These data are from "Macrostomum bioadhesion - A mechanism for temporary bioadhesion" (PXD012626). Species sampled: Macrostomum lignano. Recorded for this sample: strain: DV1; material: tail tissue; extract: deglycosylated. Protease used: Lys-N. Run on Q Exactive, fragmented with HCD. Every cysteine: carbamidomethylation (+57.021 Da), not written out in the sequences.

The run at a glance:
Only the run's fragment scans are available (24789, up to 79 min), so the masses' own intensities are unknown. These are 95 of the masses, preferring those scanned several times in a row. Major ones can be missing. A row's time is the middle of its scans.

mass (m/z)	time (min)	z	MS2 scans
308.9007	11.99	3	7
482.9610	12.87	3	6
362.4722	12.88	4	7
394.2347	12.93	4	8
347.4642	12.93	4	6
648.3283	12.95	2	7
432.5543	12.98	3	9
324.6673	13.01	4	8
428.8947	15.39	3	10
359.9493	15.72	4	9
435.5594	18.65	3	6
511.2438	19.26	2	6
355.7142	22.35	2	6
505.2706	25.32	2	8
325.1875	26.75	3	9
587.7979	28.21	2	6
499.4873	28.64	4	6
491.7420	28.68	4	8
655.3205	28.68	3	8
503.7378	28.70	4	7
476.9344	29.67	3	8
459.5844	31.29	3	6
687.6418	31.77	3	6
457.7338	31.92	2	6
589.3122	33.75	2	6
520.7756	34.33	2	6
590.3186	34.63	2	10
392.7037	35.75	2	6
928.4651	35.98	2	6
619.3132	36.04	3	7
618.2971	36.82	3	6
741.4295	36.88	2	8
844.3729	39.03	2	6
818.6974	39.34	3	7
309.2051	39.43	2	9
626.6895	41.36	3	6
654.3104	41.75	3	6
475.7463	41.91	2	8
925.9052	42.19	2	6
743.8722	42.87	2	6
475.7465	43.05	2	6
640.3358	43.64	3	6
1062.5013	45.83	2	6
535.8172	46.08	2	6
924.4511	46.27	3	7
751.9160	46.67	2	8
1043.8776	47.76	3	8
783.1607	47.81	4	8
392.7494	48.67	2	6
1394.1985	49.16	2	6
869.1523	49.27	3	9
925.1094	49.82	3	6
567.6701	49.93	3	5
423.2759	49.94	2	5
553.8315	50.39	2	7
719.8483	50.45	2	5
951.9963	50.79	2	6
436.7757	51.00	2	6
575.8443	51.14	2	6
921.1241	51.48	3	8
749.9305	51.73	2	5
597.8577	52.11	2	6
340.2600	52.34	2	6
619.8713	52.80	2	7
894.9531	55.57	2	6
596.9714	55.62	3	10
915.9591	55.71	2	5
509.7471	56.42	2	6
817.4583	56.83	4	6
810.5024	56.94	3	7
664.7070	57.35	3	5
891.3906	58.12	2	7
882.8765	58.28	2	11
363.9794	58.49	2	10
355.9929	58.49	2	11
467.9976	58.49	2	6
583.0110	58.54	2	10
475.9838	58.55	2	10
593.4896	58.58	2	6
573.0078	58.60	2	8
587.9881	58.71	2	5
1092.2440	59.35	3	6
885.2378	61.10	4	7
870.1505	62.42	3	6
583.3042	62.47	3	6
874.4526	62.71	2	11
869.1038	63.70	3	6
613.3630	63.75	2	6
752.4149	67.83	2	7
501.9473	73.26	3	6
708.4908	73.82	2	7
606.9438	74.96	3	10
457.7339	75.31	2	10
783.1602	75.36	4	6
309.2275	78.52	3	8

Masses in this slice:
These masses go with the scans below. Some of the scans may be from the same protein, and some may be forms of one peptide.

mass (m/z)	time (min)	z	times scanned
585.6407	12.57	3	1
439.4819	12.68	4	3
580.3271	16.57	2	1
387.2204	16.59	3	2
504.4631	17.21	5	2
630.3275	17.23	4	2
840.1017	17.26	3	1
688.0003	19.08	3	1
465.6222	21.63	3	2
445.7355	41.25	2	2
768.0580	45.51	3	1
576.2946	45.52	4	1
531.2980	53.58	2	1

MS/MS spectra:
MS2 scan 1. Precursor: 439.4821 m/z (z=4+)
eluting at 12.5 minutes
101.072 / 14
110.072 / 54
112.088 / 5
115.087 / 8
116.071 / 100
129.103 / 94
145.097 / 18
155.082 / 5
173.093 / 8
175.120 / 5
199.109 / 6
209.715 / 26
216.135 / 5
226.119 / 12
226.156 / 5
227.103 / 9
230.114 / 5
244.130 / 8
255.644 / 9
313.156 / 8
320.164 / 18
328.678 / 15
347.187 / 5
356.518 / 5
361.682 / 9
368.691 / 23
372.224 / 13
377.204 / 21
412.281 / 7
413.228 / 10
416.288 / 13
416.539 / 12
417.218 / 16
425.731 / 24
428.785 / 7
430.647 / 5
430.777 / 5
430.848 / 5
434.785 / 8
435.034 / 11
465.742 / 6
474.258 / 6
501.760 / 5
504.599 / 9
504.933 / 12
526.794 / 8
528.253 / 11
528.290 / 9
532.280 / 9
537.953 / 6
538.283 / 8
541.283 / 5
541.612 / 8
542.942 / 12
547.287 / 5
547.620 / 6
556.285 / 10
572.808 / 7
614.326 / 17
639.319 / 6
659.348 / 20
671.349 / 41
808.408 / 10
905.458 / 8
Ions assigned:
y1 +P: 116.071
y6: 614.326
y7 +G: 671.349
y8 +H: 808.408
y9 +P: 905.458
y10^2 +P: 501.760
y14^3: 504.599
y15^3 +D: 542.942
b2 +KD: 244.130
b4 +QR: 528.290
b5^2 +Q: 328.678
b6^2 +P: 377.204
b7^2 +P: 425.731
b8^2 +P: 474.258
b15^3: 547.287
y11-H2O^2: 541.283
b2-H2O: 226.119
b2-NH3: 227.103
b4-H2O^2: 255.644
b5-NH3: 639.319
b5-NH3^2: 320.164
b6-NH3^2: 368.691
b7-NH3^2: 417.218
b8-NH3^2: 465.742
a2: 216.135
internal-GP: 155.082
internal-QRQ: 413.228
internal-DQRQ: 528.253
immonium Q: 101.072
immonium H: 110.072
immonium R-NH3: 112.088
y14^3 13C: 504.933
b15^3 13C: 547.620
Peptide call: KDQRQPPPHGPRTGSP
Est. probability: 99%
From: Endoplasmic reticulum chaperone BIP (A0A1I8IVM0)

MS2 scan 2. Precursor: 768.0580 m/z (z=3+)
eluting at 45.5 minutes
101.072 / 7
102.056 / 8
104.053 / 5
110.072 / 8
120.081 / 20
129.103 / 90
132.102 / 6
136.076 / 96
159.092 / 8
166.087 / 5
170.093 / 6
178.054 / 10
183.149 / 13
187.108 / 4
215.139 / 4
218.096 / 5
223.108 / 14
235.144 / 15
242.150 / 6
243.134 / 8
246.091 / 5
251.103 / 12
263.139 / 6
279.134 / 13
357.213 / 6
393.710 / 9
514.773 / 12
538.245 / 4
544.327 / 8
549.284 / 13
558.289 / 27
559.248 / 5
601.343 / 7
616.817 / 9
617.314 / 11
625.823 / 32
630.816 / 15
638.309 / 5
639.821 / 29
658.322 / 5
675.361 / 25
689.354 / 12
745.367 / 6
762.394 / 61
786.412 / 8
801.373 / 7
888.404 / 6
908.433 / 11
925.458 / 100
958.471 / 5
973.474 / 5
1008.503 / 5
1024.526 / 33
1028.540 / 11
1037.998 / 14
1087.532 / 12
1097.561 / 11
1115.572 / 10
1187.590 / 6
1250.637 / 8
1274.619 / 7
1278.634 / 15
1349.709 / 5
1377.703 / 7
Ions assigned:
y1 +L: 132.102
y4 +RQQ: 544.327
y5 +M: 675.361
y6 +S: 762.394
y7 +Y: 925.458
y8 +V: 1024.526
y9 +Y: 1187.590
y10 +S: 1274.619
y16^2: 973.474
y17^2 +E: 1037.998
y18^2 +V: 1087.532
b3 +KVE: 357.213
b7: 786.412
b7^2: 393.710
b9 +LE: 1028.540
b9^2: 514.773
b10 +S: 1115.572
b10^2: 558.289
b11 +Y: 1278.634
b11^2: 639.821
b12 +V: 1377.703
b12^2: 689.354
y2-H2O: 242.150
y2-NH3: 243.134
y6-NH3: 745.367
y7-NH3: 908.433
b10-H2O: 1097.561
b10-H2O^2: 549.284
b11-H2O^2: 630.816
a11: 1250.637
a12: 1349.709
internal-SY-CO: 223.108
internal-YV-CO: 235.144
internal-SY: 251.103
internal-YV: 263.139
internal-YSMR: 538.245
immonium Q: 101.072
immonium E: 102.056
immonium M: 104.053
immonium Y: 136.076
Peptide call: KVEARSDLESYVYSMRQQL
Est. probability: 99%
From: Endoplasmic reticulum chaperone BIP (A0A1I8IVM0)

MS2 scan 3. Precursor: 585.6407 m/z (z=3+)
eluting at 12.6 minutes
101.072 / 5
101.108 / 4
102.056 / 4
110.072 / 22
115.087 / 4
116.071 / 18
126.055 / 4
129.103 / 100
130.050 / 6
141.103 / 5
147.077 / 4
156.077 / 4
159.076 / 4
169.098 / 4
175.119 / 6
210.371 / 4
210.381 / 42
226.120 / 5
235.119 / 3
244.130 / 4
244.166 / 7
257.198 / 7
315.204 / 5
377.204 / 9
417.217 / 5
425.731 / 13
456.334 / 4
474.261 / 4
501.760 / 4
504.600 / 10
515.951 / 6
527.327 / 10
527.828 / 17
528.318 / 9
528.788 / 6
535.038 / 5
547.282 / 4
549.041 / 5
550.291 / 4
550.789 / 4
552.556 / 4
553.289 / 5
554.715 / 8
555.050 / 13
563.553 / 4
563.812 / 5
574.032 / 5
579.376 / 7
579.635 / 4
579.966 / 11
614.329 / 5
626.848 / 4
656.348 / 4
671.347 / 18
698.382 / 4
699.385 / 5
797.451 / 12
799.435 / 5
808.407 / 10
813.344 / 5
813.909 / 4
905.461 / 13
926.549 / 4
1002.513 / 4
The same neutral mass as scan 1, in a different charge state and at about the same time. Recurring here: scan 1's b8^2, y1, y6, y7, y8, y9, y10^2 and y14^3.
Ions assigned:
y1 +P: 116.071
y6: 614.329
y7 +G: 671.347
y8 +H: 808.407
y9 +P: 905.461
y10 +P: 1002.513
y10^2: 501.760
y11^2 +P: 550.291
y14^3 +QRQ: 504.600
y15^2 +D: 813.909
b2 +KD: 244.130
b5 +QRQ: 656.348
b6^2 +P: 377.204
b7^2 +P: 425.731
b8^2 +P: 474.261
b2-H2O: 226.120
b7-NH3^2: 417.217
a1: 101.108
p-H2O^3: 579.635
p-NH3^3: 579.966
immonium Q: 101.072
immonium H: 110.072
y11^2 13C: 550.789
Peptide call: KDQRQPPPHGPRTGSP
Est. probability: 99%
From: Endoplasmic reticulum chaperone BIP (A0A1I8IVM0)

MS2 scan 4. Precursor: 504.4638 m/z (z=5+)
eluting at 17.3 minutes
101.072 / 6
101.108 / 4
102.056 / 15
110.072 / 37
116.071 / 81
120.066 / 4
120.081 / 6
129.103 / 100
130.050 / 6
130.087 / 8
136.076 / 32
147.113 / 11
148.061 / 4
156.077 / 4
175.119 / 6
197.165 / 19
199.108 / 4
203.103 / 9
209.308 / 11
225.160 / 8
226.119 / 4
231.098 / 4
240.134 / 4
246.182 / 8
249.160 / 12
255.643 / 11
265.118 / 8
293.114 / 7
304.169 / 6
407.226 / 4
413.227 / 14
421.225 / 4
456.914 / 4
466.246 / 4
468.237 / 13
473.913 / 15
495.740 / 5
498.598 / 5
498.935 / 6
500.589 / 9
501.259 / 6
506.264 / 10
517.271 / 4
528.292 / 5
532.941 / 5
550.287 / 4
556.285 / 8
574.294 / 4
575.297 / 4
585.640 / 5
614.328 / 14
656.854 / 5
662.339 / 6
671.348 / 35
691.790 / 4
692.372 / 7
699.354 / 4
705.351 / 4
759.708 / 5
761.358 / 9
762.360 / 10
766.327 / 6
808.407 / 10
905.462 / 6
Relative to scan 3, the neutral mass is about 763.38 Da heavier. The peaks in common include scan 3's y1, y6, y7, y8, y9 and y11^2.
Ions assigned:
y1 +P: 116.071
y2 +S: 203.103
y5 +RTG: 517.271
y6 +P: 614.328
y7 +G: 671.348
y8 +H: 808.407
y9 +P: 905.462
y11^2 +PP: 550.287
y13^2 +RQ: 692.372
y16^3 +KDQ: 585.640
y18^3 +TE: 662.339
y19^3 +E: 705.351
y20^3 +Y: 759.708
b11^3: 473.913
b12^3 +P: 506.264
b2-NH3: 225.160
b8-NH3^2: 495.740
a1: 101.108
internal-QP: 226.119
internal-ET: 231.098
internal-YE-CO: 265.118
internal-YE: 293.114
internal-QRQ: 413.227
internal-KDQR: 528.292
immonium Q: 101.072
immonium E: 102.056
immonium H: 110.072
immonium Y: 136.076
Peptide call: KIYETEKDQRQPPPHGPRTGSP
Est. probability: 99%
From: Endoplasmic reticulum chaperone BIP (A0A1I8IVM0)

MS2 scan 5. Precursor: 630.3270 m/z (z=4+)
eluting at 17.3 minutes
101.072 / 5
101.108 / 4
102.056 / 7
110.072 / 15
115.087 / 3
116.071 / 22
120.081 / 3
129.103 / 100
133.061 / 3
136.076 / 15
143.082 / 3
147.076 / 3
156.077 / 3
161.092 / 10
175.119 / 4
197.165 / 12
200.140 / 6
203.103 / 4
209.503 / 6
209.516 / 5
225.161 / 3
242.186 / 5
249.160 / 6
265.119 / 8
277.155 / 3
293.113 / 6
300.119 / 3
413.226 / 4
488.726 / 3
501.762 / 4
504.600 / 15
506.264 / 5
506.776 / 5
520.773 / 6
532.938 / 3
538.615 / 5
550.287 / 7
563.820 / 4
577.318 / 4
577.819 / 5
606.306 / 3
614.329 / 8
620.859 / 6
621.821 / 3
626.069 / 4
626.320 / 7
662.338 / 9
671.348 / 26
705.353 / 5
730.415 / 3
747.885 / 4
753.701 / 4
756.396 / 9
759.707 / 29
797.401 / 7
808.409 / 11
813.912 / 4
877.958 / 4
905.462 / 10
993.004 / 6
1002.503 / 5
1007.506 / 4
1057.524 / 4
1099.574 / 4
The same neutral mass as scan 4, at another charge and at about the same time. Recurring here: scan 4's y6, y7, y8, y9, y11^2, y18^3, y19^3 and y20^3.
Ions assigned:
y1 +P: 116.071
y2 +S: 203.103
y6: 614.329
y7 +G: 671.348
y8 +H: 808.409
y9 +P: 905.462
y10^2 +P: 501.762
y11 +P: 1099.574
y11^2: 550.287
y14^2 +QRQ: 756.396
y14^3: 504.600
y15^2 +D: 813.912
y16^2 +K: 877.958
y18^2 +TE: 993.004
y18^3: 662.338
y19^2 +E: 1057.524
y19^3: 705.353
y20^3 +Y: 759.707
y21^3 +I: 797.401
b2 +KI: 242.186
b8: 1007.506
b12^3: 506.264
b13^3 +P: 538.615
y14-NH3^2: 747.885
b2-NH3: 225.161
a1: 101.108
p-NH3^4: 626.069
internal-IY-CO: 249.160
internal-YE-CO: 265.119
internal-IY: 277.155
internal-YE: 293.113
internal-QRQ: 413.226
immonium Q: 101.072
immonium E: 102.056
immonium H: 110.072
immonium Y: 136.076
p-NH3^4 13C: 626.320
Peptide call: KIYETEKDQRQPPPHGPRTGSP
Est. probability: 99%
From: Endoplasmic reticulum chaperone BIP (A0A1I8IVM0)

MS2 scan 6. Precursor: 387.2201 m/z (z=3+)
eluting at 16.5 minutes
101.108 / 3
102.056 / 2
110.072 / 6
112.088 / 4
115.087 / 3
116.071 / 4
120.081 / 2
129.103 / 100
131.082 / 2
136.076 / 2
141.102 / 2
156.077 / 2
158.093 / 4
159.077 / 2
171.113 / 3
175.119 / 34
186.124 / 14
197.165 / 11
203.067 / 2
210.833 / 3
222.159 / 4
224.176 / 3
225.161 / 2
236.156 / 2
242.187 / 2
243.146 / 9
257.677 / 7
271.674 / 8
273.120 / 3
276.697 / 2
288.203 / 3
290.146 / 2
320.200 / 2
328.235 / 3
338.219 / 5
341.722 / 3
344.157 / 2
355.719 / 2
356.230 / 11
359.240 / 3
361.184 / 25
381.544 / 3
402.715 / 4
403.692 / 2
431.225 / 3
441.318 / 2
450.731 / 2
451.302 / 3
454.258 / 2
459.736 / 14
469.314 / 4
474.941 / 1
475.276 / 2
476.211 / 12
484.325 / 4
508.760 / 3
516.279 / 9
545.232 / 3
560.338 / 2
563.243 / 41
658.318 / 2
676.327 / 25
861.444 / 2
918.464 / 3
Ions assigned:
y1 +R: 175.119
y2 +D: 290.146
y3 +A: 361.184
y4 +D: 476.211
y5 +S: 563.243
y6 +L: 676.327
y7^2 +K: 402.715
y8 +G: 861.444
y8^2: 431.225
y9 +G: 918.464
y9^2: 459.736
y10^2 +L: 516.279
b2 +KL: 242.187
b4 +GG: 356.230
b5 +K: 484.325
y1-NH3: 158.093
y2-NH3: 273.120
y3-NH3: 344.157
y5-H2O: 545.232
y6-H2O: 658.318
y9-H2O^2: 450.731
b2-H2O: 224.176
b2-NH3: 225.161
b3-H2O^2: 141.102
b4-H2O: 338.219
a1: 101.108
a4: 328.235
p-NH3^3: 381.544
internal-LG: 171.113
internal-GK: 186.124
internal-SD: 203.067
internal-GGK: 243.146
immonium R-NH3: 112.088
Peptide call: KLGGKLSDADR
Est. probability: 99%
From: Endoplasmic reticulum chaperone BIP (A0A1I8IVM0)

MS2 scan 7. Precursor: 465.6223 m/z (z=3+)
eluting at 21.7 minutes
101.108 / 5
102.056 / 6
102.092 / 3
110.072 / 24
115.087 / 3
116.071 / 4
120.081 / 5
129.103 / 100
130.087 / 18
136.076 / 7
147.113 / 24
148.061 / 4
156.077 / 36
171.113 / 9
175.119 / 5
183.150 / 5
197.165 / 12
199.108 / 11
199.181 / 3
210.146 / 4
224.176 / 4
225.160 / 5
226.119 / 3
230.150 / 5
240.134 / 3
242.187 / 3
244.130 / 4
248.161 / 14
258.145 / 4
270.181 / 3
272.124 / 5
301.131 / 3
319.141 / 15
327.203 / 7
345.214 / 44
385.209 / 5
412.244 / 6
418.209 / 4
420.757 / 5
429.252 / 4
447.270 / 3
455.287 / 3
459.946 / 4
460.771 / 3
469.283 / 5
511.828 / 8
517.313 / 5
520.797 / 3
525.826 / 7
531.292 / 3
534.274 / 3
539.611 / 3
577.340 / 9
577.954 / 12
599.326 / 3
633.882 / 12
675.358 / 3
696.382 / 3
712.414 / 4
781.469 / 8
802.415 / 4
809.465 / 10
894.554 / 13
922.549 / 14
Ions assigned:
y1 +K: 147.113
y2 +T: 248.161
y3 +P: 345.214
y9^2: 520.797
y10^2 +I: 577.340
y11^2 +L: 633.882
b2 +KL: 242.187
b7^2: 420.757
b8^2 +P: 469.283
b9^2 +I: 525.826
y1-H2O: 129.103
y1-NH3: 130.087
y2-H2O: 230.150
y2-NH3^2: 116.071
y3-H2O: 327.203
b2-H2O: 224.176
b2-NH3: 225.160
b7-NH3^2: 412.244
b8-NH3^2: 460.771
b9-NH3^2: 517.313
a1: 101.108
p-NH3^3: 459.946
Peptide call: KLINRNTPIPTK
Est. probability: 99%
From: Endoplasmic reticulum chaperone BIP (A0A1I8IVM0)

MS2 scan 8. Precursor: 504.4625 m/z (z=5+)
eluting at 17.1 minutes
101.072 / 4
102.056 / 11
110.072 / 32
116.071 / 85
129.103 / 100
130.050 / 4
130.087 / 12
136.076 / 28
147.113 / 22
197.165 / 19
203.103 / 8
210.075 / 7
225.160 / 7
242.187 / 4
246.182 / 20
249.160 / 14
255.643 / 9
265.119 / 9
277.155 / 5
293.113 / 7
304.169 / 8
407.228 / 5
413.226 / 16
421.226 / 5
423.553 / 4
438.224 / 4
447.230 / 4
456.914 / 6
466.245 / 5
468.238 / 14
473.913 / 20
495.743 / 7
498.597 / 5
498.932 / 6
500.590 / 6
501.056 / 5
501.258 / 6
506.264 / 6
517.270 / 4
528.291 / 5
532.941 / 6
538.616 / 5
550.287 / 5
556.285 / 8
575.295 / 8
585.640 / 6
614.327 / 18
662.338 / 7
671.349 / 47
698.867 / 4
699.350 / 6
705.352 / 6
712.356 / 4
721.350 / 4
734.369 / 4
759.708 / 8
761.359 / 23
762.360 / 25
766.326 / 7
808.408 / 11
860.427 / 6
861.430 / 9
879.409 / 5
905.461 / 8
The same neutral mass as scan 5, at another charge and at about the same time. Shared peaks include that scan's y6, y7, y8, y9, y11^2, y18^3, y19^3 and y20^3.
Ions assigned:
y1 +P: 116.071
y2 +S: 203.103
y5 +RTG: 517.270
y6 +P: 614.327
y7 +G: 671.349
y8 +H: 808.408
y9 +P: 905.461
y11^2 +PP: 550.287
y16^3: 585.640
y18^3 +TE: 662.338
y19^3 +E: 705.352
y20^3 +Y: 759.708
b2 +KI: 242.187
b11^3: 473.913
b12^3 +P: 506.264
b13^3 +P: 538.616
b2-NH3: 225.160
b8-NH3^2: 495.743
p-NH3^5: 501.056
internal-IY-CO: 249.160
internal-YE-CO: 265.119
internal-IY: 277.155
internal-YE: 293.113
internal-QRQ: 413.226
internal-KDQR: 528.291
immonium Q: 101.072
immonium E: 102.056
immonium H: 110.072
immonium Y: 136.076
p-NH3^5 13C: 501.258
Peptide call: KIYETEKDQRQPPPHGPRTGSP
Est. probability: 99%
From: Endoplasmic reticulum chaperone BIP (A0A1I8IVM0)

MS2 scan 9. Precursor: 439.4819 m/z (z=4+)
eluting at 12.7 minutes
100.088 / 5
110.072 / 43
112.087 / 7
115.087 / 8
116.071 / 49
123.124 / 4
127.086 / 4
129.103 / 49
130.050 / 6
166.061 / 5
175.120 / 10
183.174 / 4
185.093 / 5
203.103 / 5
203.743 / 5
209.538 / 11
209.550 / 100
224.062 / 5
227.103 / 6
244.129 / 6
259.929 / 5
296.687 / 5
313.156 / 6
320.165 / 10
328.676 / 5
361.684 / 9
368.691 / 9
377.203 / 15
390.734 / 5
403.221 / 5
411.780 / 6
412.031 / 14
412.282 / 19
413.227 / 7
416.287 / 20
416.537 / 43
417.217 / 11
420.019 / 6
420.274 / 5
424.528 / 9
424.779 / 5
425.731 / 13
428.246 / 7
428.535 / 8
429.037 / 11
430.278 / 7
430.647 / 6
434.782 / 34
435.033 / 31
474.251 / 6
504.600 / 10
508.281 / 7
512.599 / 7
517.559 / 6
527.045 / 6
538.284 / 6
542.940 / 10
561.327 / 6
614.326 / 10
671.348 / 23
Same precursor as scan 1 and at about the same time. The peaks in common include scan 1's b6^2, b7^2, b8^2, y1, y6, y7, y14^3 and y15^3.
Ions assigned:
y1 +P: 116.071
y2 +S: 203.103
y6: 614.326
y7 +G: 671.348
y14^3: 504.600
y15^3 +D: 542.940
b2 +KD: 244.129
b5^2 +QRQ: 328.676
b6^2 +P: 377.203
b7^2 +P: 425.731
b8^2 +P: 474.251
y2-H2O: 185.093
b2-NH3: 227.103
b5-NH3^2: 320.165
b6-NH3^2: 368.691
b7-NH3^2: 417.217
internal-QRQ: 413.227
immonium H: 110.072
immonium R-NH3: 112.087
Peptide call: KDQRQPPPHGPRTGSP
Est. probability: 99%
From: Endoplasmic reticulum chaperone BIP (A0A1I8IVM0)

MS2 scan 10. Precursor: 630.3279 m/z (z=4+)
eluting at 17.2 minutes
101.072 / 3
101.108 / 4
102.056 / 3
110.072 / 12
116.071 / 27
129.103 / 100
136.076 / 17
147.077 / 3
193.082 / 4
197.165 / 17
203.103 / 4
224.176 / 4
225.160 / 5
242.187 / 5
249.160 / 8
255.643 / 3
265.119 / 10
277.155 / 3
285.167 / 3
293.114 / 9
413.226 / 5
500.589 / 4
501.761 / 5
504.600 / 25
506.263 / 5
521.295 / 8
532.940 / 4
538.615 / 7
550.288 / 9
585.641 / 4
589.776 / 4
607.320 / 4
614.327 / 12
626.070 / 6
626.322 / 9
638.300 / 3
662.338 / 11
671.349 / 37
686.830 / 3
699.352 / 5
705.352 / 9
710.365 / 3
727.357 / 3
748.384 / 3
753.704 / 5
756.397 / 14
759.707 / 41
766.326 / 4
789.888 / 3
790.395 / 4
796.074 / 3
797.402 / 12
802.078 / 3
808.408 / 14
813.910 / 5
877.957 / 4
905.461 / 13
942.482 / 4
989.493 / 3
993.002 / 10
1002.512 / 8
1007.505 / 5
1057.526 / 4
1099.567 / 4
Same neutral mass as scan 4, in a different charge state and at about the same time. Shared peaks include that scan's y7, y8, y9, y11^2, y16^3, y18^3, y19^3 and y20^3.
Ions assigned:
y1 +P: 116.071
y2 +S: 203.103
y6: 614.327
y7 +G: 671.349
y8 +H: 808.408
y9 +P: 905.461
y10 +P: 1002.512
y10^2: 501.761
y11 +P: 1099.567
y11^2: 550.288
y14^2 +QRQ: 756.397
y14^3: 504.600
y15^2 +D: 813.910
y16^2 +K: 877.957
y16^3: 585.641
y17^2 +E: 942.482
y18^2 +T: 993.002
y18^3: 662.338
y19^2 +E: 1057.526
y19^3: 705.352
y20^3 +Y: 759.707
y21^3 +I: 797.402
b2 +KI: 242.187
b8: 1007.505
b11^2 +QRQ: 710.365
b12^3 +P: 506.263
b13^3 +P: 538.615
y8-H2O: 790.395
b2-H2O: 224.176
b2-NH3: 225.160
b8-H2O: 989.493
a1: 101.108
p-NH3^4: 626.070
internal-IY-CO: 249.160
internal-YE-CO: 265.119
internal-IY: 277.155
internal-QR: 285.167
internal-YE: 293.114
internal-QRQ: 413.226
immonium Q: 101.072
immonium E: 102.056
immonium H: 110.072
immonium Y: 136.076
p-NH3^4 13C: 626.322
Peptide call: KIYETEKDQRQPPPHGPRTGSP
Est. probability: 99%
From: Endoplasmic reticulum chaperone BIP (A0A1I8IVM0)

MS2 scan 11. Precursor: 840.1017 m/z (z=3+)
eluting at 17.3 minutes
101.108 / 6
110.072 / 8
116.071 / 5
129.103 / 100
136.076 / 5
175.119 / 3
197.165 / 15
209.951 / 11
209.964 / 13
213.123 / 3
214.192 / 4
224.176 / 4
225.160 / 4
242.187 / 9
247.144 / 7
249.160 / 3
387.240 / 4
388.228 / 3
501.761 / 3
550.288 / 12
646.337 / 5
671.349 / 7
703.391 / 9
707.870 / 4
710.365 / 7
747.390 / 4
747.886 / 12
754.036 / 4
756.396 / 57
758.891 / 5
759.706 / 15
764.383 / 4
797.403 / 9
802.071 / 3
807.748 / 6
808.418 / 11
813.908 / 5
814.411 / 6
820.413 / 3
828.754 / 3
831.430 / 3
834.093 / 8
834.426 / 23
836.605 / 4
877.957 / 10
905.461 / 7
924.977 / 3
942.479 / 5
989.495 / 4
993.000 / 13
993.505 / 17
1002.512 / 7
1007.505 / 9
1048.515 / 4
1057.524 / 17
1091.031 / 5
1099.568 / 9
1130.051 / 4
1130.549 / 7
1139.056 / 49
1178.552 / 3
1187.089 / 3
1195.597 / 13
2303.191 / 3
The same neutral mass as scan 4, at another charge and at about the same time. Shared peaks include scan 4's y1, y7, y9, y11^2 and y20^3.
Ions assigned:
y1 +P: 116.071
y7: 671.349
y9 +PH: 905.461
y10 +P: 1002.512
y10^2: 501.761
y11 +P: 1099.568
y11^2: 550.288
y14^2 +QRQ: 756.396
y15^2 +D: 813.908
y16^2 +K: 877.957
y17^2 +E: 942.479
y18^2 +T: 993.000
y19^2 +E: 1057.524
y20^2 +Y: 1139.056
y20^3: 759.706
y21^2 +I: 1195.597
y21^3: 797.403
b2 +KI: 242.187
b6: 764.383
b8 +KD: 1007.505
b10^2 +QR: 646.337
b11^2 +Q: 710.365
b12^2 +P: 758.891
y14-H2O^2: 747.390
y14-NH3^2: 747.886
y19-H2O^2: 1048.515
y20-H2O^2: 1130.051
y20-NH3^2: 1130.549
y21-NH3^2: 1187.089
b2-H2O: 224.176
b2-NH3: 225.160
b3-H2O: 387.240
b3-NH3: 388.228
b8-H2O: 989.495
a1: 101.108
a2: 214.192
p-H2O^3: 834.093
p-NH3^3: 834.426
immonium H: 110.072
immonium Y: 136.076
y15^2 13C: 814.411
y18^2 13C: 993.505
Peptide call: KIYETEKDQRQPPPHGPRTGSP
Est. probability: 99%
From: Endoplasmic reticulum chaperone BIP (A0A1I8IVM0)

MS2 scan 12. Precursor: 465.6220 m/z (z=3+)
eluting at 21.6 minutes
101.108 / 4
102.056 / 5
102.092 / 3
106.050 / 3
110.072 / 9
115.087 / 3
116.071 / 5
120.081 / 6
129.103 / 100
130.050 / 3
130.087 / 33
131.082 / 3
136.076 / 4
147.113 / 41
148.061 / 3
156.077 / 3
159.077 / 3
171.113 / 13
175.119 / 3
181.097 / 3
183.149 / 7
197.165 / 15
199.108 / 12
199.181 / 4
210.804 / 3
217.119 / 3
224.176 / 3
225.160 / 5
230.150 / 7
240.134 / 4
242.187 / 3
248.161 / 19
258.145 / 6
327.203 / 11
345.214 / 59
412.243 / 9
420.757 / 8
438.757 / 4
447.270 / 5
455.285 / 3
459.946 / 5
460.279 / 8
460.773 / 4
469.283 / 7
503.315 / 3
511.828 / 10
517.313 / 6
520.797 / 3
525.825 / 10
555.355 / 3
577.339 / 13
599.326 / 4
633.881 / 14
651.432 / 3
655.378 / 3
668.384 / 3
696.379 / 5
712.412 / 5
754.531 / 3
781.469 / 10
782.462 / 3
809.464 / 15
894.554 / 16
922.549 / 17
Same precursor as scan 7 and at about the same time. Recurring here: that scan's b8^2, b9^2, y1, y2, y3, y9^2, y10^2 and y11^2.
Ions assigned:
y1 +K: 147.113
y2 +T: 248.161
y3 +P: 345.214
y5 +PI: 555.355
y9^2: 520.797
y10^2 +I: 577.339
y11^2 +L: 633.881
b2 +KL: 242.187
b7^2: 420.757
b8^2 +P: 469.283
b9^2 +I: 525.825
y1-H2O: 129.103
y1-NH3: 130.087
y2-H2O: 230.150
y2-NH3^2: 116.071
y3-H2O: 327.203
b2-H2O: 224.176
b2-NH3: 225.160
b7-NH3^2: 412.243
b8-H2O^2: 460.279
b8-NH3^2: 460.773
b9-NH3^2: 517.313
a1: 101.108
p-NH3^3: 459.946
internal-TP-CO: 171.113
internal-TP-H2O: 181.097
internal-TP: 199.108
Peptide call: KLINRNTPIPTK
Est. probability: 99%
From: Endoplasmic reticulum chaperone BIP (A0A1I8IVM0)

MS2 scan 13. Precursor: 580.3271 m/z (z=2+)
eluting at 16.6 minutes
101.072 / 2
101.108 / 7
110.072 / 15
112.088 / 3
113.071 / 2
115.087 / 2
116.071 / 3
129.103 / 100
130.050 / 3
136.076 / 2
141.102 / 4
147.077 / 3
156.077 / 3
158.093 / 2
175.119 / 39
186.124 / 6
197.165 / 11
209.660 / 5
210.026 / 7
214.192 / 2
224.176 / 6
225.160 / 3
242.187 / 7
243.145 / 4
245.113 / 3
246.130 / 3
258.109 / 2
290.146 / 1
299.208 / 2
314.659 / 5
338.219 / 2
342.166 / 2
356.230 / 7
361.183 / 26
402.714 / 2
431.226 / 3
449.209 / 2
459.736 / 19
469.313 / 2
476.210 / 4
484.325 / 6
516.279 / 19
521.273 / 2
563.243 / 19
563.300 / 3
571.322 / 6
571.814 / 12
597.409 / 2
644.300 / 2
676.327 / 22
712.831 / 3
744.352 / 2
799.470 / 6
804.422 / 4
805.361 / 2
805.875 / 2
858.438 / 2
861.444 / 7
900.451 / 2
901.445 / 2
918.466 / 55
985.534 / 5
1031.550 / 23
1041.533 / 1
The same neutral mass as scan 6, at another charge and at about the same time. The peaks in common include scan 6's y5, y6, y7^2, y8, y8^2, y9, y9^2 and y10^2.
Ions assigned:
y1 +R: 175.119
y2 +D: 290.146
y3 +A: 361.183
y4 +D: 476.210
y5 +S: 563.243
y6 +L: 676.327
y7 +K: 804.422
y7^2: 402.714
y8 +G: 861.444
y8^2: 431.226
y9 +G: 918.466
y9^2: 459.736
y10 +L: 1031.550
y10^2: 516.279
b2 +KL: 242.187
b3 +G: 299.208
b4 +G: 356.230
b5 +K: 484.325
b6 +L: 597.409
b8 +SD: 799.470
b10 +AD: 985.534
y1-NH3: 158.093
y9-H2O: 900.451
y9-NH3: 901.445
b2-H2O: 224.176
b2-NH3: 225.160
b4-H2O: 338.219
a1: 101.108
a2: 214.192
p-H2O^2: 571.322
p-NH3^2: 571.814
internal-GK: 186.124
internal-GGK: 243.145
immonium R-NH3: 112.088
Peptide call: KLGGKLSDADR
Est. probability: 99%
From: Endoplasmic reticulum chaperone BIP (A0A1I8IVM0)

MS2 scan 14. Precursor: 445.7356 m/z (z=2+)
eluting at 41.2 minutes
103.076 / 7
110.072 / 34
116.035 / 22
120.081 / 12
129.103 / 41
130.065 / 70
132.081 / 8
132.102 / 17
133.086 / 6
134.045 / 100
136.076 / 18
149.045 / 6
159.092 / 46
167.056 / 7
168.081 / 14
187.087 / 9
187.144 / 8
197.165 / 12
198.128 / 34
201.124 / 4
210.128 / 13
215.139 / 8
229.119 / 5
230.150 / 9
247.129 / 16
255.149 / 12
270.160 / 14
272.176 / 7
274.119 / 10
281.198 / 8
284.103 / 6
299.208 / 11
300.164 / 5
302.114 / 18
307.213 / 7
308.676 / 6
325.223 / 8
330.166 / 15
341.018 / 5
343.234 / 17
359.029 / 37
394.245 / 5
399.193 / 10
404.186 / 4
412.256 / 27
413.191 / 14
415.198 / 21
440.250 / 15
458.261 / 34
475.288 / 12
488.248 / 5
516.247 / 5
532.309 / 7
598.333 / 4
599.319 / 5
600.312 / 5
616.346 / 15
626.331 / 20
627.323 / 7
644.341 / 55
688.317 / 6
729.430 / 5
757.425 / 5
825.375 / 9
Ions assigned:
y1 +D: 134.045
y2 +L: 247.129
b2 +KT: 230.150
b3 +L: 343.234
b4 +D: 458.261
b5 +W: 644.341
b6 +L: 757.425
y1-H2O: 116.035
y2-H2O: 229.119
y3-H2O: 415.198
b3-H2O: 325.223
b4-H2O: 440.250
b5-H2O: 626.331
a5: 616.346
a6: 729.430
internal-TLD: 330.166
internal-TLDW: 516.247
immonium W: 159.092
Peptide call: KTLDWLD
Est. probability: 98%
From: Endoplasmic reticulum chaperone BIP (A0A1I8IVM0)

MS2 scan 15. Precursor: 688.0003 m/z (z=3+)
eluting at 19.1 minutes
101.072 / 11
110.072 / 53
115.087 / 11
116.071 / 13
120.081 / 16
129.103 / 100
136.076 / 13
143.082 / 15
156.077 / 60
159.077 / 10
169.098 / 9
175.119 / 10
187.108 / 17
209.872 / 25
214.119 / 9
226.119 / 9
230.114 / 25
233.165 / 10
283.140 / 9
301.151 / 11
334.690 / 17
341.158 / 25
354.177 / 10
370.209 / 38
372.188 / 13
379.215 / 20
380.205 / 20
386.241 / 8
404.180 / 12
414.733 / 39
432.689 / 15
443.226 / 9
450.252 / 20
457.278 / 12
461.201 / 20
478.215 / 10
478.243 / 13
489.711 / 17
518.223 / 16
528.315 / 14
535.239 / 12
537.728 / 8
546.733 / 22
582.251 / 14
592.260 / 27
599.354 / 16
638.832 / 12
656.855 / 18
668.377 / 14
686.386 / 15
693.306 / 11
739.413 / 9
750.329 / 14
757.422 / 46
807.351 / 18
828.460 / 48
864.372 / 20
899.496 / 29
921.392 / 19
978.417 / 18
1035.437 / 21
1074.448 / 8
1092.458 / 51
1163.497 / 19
Ions assigned:
y1 +H: 156.077
y4 +GGA: 341.158
y5 +H: 478.215
y6 +G: 535.239
y7 +G: 592.260
y8 +T: 693.306
y9 +G: 750.329
y10 +G: 807.351
y10^2: 404.180
y11 +G: 864.372
y11^2: 432.689
y12 +G: 921.392
y12^2: 461.201
y13 +G: 978.417
y13^2: 489.711
y14 +G: 1035.437
y14^2: 518.223
y15 +G: 1092.458
y15^2: 546.733
y16 +A: 1163.497
y16^2: 582.251
b4: 386.241
b5 +A: 457.278
b6 +A: 528.315
b7 +A: 599.354
b8 +S: 686.386
b9 +A: 757.422
b9^2: 379.215
b10 +A: 828.460
b10^2: 414.733
b11 +A: 899.496
b11^2: 450.252
y15-H2O: 1074.448
y15-H2O^2: 537.728
b8-H2O: 668.377
b8-H2O^2: 334.690
b9-H2O: 739.413
b9-H2O^2: 370.209
internal-AA-CO: 115.087
internal-AA: 143.082
internal-AS: 159.077
internal-SV-H2O: 169.098
internal-SV: 187.108
internal-AAA: 214.119
internal-AAS: 230.114
internal-AAAS: 301.151
immonium H: 110.072
Peptide call: KSVAAAASAAAAGGGGGGGTGGHGGAH
Est. probability: 99%
From: U6 snRNA-associated Sm-like protein LSm2 (BOX15_Mlig022163g1, A0A267E9I4)

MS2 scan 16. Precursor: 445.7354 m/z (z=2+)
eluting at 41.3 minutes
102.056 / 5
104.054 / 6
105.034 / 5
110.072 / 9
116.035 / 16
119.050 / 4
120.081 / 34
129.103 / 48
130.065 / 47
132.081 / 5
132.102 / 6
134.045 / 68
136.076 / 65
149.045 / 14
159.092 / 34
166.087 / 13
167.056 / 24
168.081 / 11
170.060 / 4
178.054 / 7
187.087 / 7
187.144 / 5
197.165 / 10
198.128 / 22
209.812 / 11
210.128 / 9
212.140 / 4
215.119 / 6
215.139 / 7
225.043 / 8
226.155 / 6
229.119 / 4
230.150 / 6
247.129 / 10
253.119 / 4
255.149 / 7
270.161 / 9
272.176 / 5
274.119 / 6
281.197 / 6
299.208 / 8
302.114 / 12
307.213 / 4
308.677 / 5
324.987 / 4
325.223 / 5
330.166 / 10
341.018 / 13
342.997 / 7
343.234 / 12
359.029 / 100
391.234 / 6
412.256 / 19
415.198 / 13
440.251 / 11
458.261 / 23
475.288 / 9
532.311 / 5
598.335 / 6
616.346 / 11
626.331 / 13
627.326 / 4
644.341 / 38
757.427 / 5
The same precursor as scan 14 and at about the same time. Shared peaks include scan 14's b2, b3, b4, b5, b6, y1 and y2.
Ions assigned:
y1 +D: 134.045
y2 +L: 247.129
b2 +KT: 230.150
b3 +L: 343.234
b4 +D: 458.261
b5 +W: 644.341
b6 +L: 757.427
y1-H2O: 116.035
y2-H2O: 229.119
y3-H2O: 415.198
b2-H2O: 212.140
b3-H2O: 325.223
b4-H2O: 440.251
b5-H2O: 626.331
a5: 616.346
internal-TLD: 330.166
immonium W: 159.092
Peptide call: KTLDWLD
Est. probability: 99%
From: Endoplasmic reticulum chaperone BIP (A0A1I8IVM0)

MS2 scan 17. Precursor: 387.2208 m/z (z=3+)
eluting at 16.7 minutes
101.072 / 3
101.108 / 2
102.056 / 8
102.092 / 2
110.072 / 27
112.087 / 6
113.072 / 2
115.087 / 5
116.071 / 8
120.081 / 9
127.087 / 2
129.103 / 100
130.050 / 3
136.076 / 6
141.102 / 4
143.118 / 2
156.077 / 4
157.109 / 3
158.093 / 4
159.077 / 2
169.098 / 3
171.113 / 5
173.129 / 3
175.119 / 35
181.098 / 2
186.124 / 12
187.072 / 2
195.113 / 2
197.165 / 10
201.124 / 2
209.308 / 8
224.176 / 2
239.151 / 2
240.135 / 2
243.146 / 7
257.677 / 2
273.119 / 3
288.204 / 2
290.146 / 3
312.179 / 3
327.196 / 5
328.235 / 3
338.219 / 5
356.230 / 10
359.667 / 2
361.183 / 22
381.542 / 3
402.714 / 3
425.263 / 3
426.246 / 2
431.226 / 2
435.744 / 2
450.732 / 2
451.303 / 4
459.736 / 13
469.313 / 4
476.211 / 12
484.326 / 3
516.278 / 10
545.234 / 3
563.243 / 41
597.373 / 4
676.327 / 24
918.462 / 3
Same neutral mass as scan 13, at another charge and at about the same time. The peaks in common include that scan's y4, y5, y6, y7^2, y8^2, y9, y9^2 and y10^2.
Ions assigned:
y1 +R: 175.119
y2 +D: 290.146
y3 +A: 361.183
y3^2: 181.098
y4 +D: 476.211
y5 +S: 563.243
y6 +L: 676.327
y7^2 +K: 402.714
y8^2 +G: 431.226
y9 +G: 918.462
y9^2: 459.736
y10^2 +L: 516.278
b4: 356.230
b5 +K: 484.326
y1-H2O: 157.109
y1-NH3: 158.093
y2-NH3: 273.119
y5-H2O: 545.234
y9-H2O^2: 450.732
b2-H2O: 224.176
b3-H2O^2: 141.102
b4-H2O: 338.219
a1: 101.108
a4: 328.235
p-NH3^3: 381.542
internal-LG-CO: 143.118
internal-DA-CO: 159.077
internal-LG: 171.113
internal-LS-CO: 173.129
internal-GK: 186.124
internal-DA: 187.072
internal-LS: 201.124
internal-GGK: 243.146
immonium R-NH3: 112.087
Peptide call: KLGGKLSDADR
Est. probability: 99%
From: Endoplasmic reticulum chaperone BIP (A0A1I8IVM0)

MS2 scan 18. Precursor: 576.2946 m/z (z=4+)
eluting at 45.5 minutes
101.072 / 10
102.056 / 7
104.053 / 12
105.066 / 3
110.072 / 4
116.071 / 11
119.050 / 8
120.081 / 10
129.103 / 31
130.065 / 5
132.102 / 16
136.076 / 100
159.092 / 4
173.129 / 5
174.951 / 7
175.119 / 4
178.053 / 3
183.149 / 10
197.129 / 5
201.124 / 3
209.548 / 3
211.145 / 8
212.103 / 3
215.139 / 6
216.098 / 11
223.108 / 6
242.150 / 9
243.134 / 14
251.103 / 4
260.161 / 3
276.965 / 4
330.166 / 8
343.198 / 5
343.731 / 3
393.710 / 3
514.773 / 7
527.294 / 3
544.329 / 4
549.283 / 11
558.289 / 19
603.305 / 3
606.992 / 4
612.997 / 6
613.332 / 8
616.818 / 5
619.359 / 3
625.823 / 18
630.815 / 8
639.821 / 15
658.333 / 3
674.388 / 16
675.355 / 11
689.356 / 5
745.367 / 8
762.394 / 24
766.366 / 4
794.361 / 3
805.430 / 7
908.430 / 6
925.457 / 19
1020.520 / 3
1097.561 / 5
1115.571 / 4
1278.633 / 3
Same neutral mass as scan 2, in a different charge state and at about the same time. Shared peaks include that scan's b10, b10^2, b11, b11^2, b12^2, y1, y6 and y7.
Ions assigned:
y1 +L: 132.102
y2 +Q: 260.161
y6: 762.394
y7 +Y: 925.457
b7^2: 393.710
b9^2 +LE: 514.773
b10 +S: 1115.571
b10^2: 558.289
b11 +Y: 1278.633
b11^2: 639.821
b12^2 +V: 689.356
y2-H2O: 242.150
y2-NH3: 243.134
y4-NH3: 527.294
y5-NH3: 658.333
y6-NH3: 745.367
y7-NH3: 908.430
b2-NH3: 211.145
b10-H2O: 1097.561
b10-H2O^2: 549.283
b11-H2O^2: 630.815
internal-SY-CO: 223.108
internal-SY: 251.103
internal-LES: 330.166
immonium Q: 101.072
immonium E: 102.056
immonium M: 104.053
immonium Y: 136.076
Peptide call: KVEARSDLESYVYSMRQQL
Est. probability: 99%
From: Endoplasmic reticulum chaperone BIP (A0A1I8IVM0)

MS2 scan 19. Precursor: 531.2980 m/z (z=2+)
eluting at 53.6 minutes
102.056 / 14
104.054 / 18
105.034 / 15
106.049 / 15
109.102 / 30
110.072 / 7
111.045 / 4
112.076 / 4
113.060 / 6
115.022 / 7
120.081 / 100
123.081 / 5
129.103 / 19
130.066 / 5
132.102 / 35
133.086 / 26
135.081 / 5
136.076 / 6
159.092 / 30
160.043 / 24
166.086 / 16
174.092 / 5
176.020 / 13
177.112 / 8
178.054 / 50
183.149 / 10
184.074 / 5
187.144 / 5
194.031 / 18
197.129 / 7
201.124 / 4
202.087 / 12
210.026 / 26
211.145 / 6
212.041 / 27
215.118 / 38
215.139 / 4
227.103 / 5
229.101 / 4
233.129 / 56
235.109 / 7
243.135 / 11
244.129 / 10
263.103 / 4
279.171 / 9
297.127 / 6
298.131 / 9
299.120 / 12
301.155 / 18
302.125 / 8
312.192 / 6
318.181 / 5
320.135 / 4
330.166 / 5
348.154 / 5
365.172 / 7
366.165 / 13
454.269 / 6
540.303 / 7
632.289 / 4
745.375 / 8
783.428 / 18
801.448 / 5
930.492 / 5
Ions assigned:
y1 +L: 132.102
y2 +F: 279.171
b2 +KD: 244.129
b4 +PI: 454.269
b7 +TLD: 783.428
b8 +F: 930.492
b2-NH3: 227.103
internal-PIT: 312.192
internal-TLD: 330.166
internal-PITLD: 540.303
immonium F: 120.081
Peptide call: KDPITLDFL
Est. probability: 70%
Next best: none of these, probability 30%
From: snRNP core protein D1 (A0A1I8JPC1), if the peptide is right

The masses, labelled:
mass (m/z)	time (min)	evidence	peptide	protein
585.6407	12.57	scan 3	KDQRQPPPHGPRTGSP	Endoplasmic reticulum chaperone BIP (A0A1I8IVM0)
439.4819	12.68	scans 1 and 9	KDQRQPPPHGPRTGSP	Endoplasmic reticulum chaperone BIP (A0A1I8IVM0)
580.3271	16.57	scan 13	KLGGKLSDADR	Endoplasmic reticulum chaperone BIP (A0A1I8IVM0)
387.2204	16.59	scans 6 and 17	KLGGKLSDADR	Endoplasmic reticulum chaperone BIP (A0A1I8IVM0)
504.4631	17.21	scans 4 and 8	KIYETEKDQRQPPPHGPRTGSP	Endoplasmic reticulum chaperone BIP (A0A1I8IVM0)
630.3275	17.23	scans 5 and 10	KIYETEKDQRQPPPHGPRTGSP	Endoplasmic reticulum chaperone BIP (A0A1I8IVM0)
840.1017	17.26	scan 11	KIYETEKDQRQPPPHGPRTGSP	Endoplasmic reticulum chaperone BIP (A0A1I8IVM0)
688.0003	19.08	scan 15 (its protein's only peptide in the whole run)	KSVAAAASAAAAGGGGGGGTGGHGGAH	U6 snRNA-associated Sm-like protein LSm2 (A0A267E9I4) (rests on one peptide)
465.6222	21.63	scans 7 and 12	KLINRNTPIPTK	Endoplasmic reticulum chaperone BIP (A0A1I8IVM0)
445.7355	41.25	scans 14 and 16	KTLDWLD	Endoplasmic reticulum chaperone BIP (A0A1I8IVM0)
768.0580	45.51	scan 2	KVEARSDLESYVYSMRQQL	Endoplasmic reticulum chaperone BIP (A0A1I8IVM0)
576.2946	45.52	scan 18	KVEARSDLESYVYSMRQQL	Endoplasmic reticulum chaperone BIP (A0A1I8IVM0)
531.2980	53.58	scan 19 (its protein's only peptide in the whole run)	KDPITLDFL (uncertain)	snRNP core protein D1 (A0A1I8JPC1), if the peptide is right (rests on one peptide)

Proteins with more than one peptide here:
- Scans 1, 2, 3, 4, 5, 6, 7, 8, 9, 10, 11, 12, 13, 14, 16, 17 and 18: 6 peptides of Endoplasmic reticulum chaperone BIP (A0A1I8IVM0). These scans cover residues 647-658, 770-788, 793-803, 812-818 and 845-866 of its 1155 residues.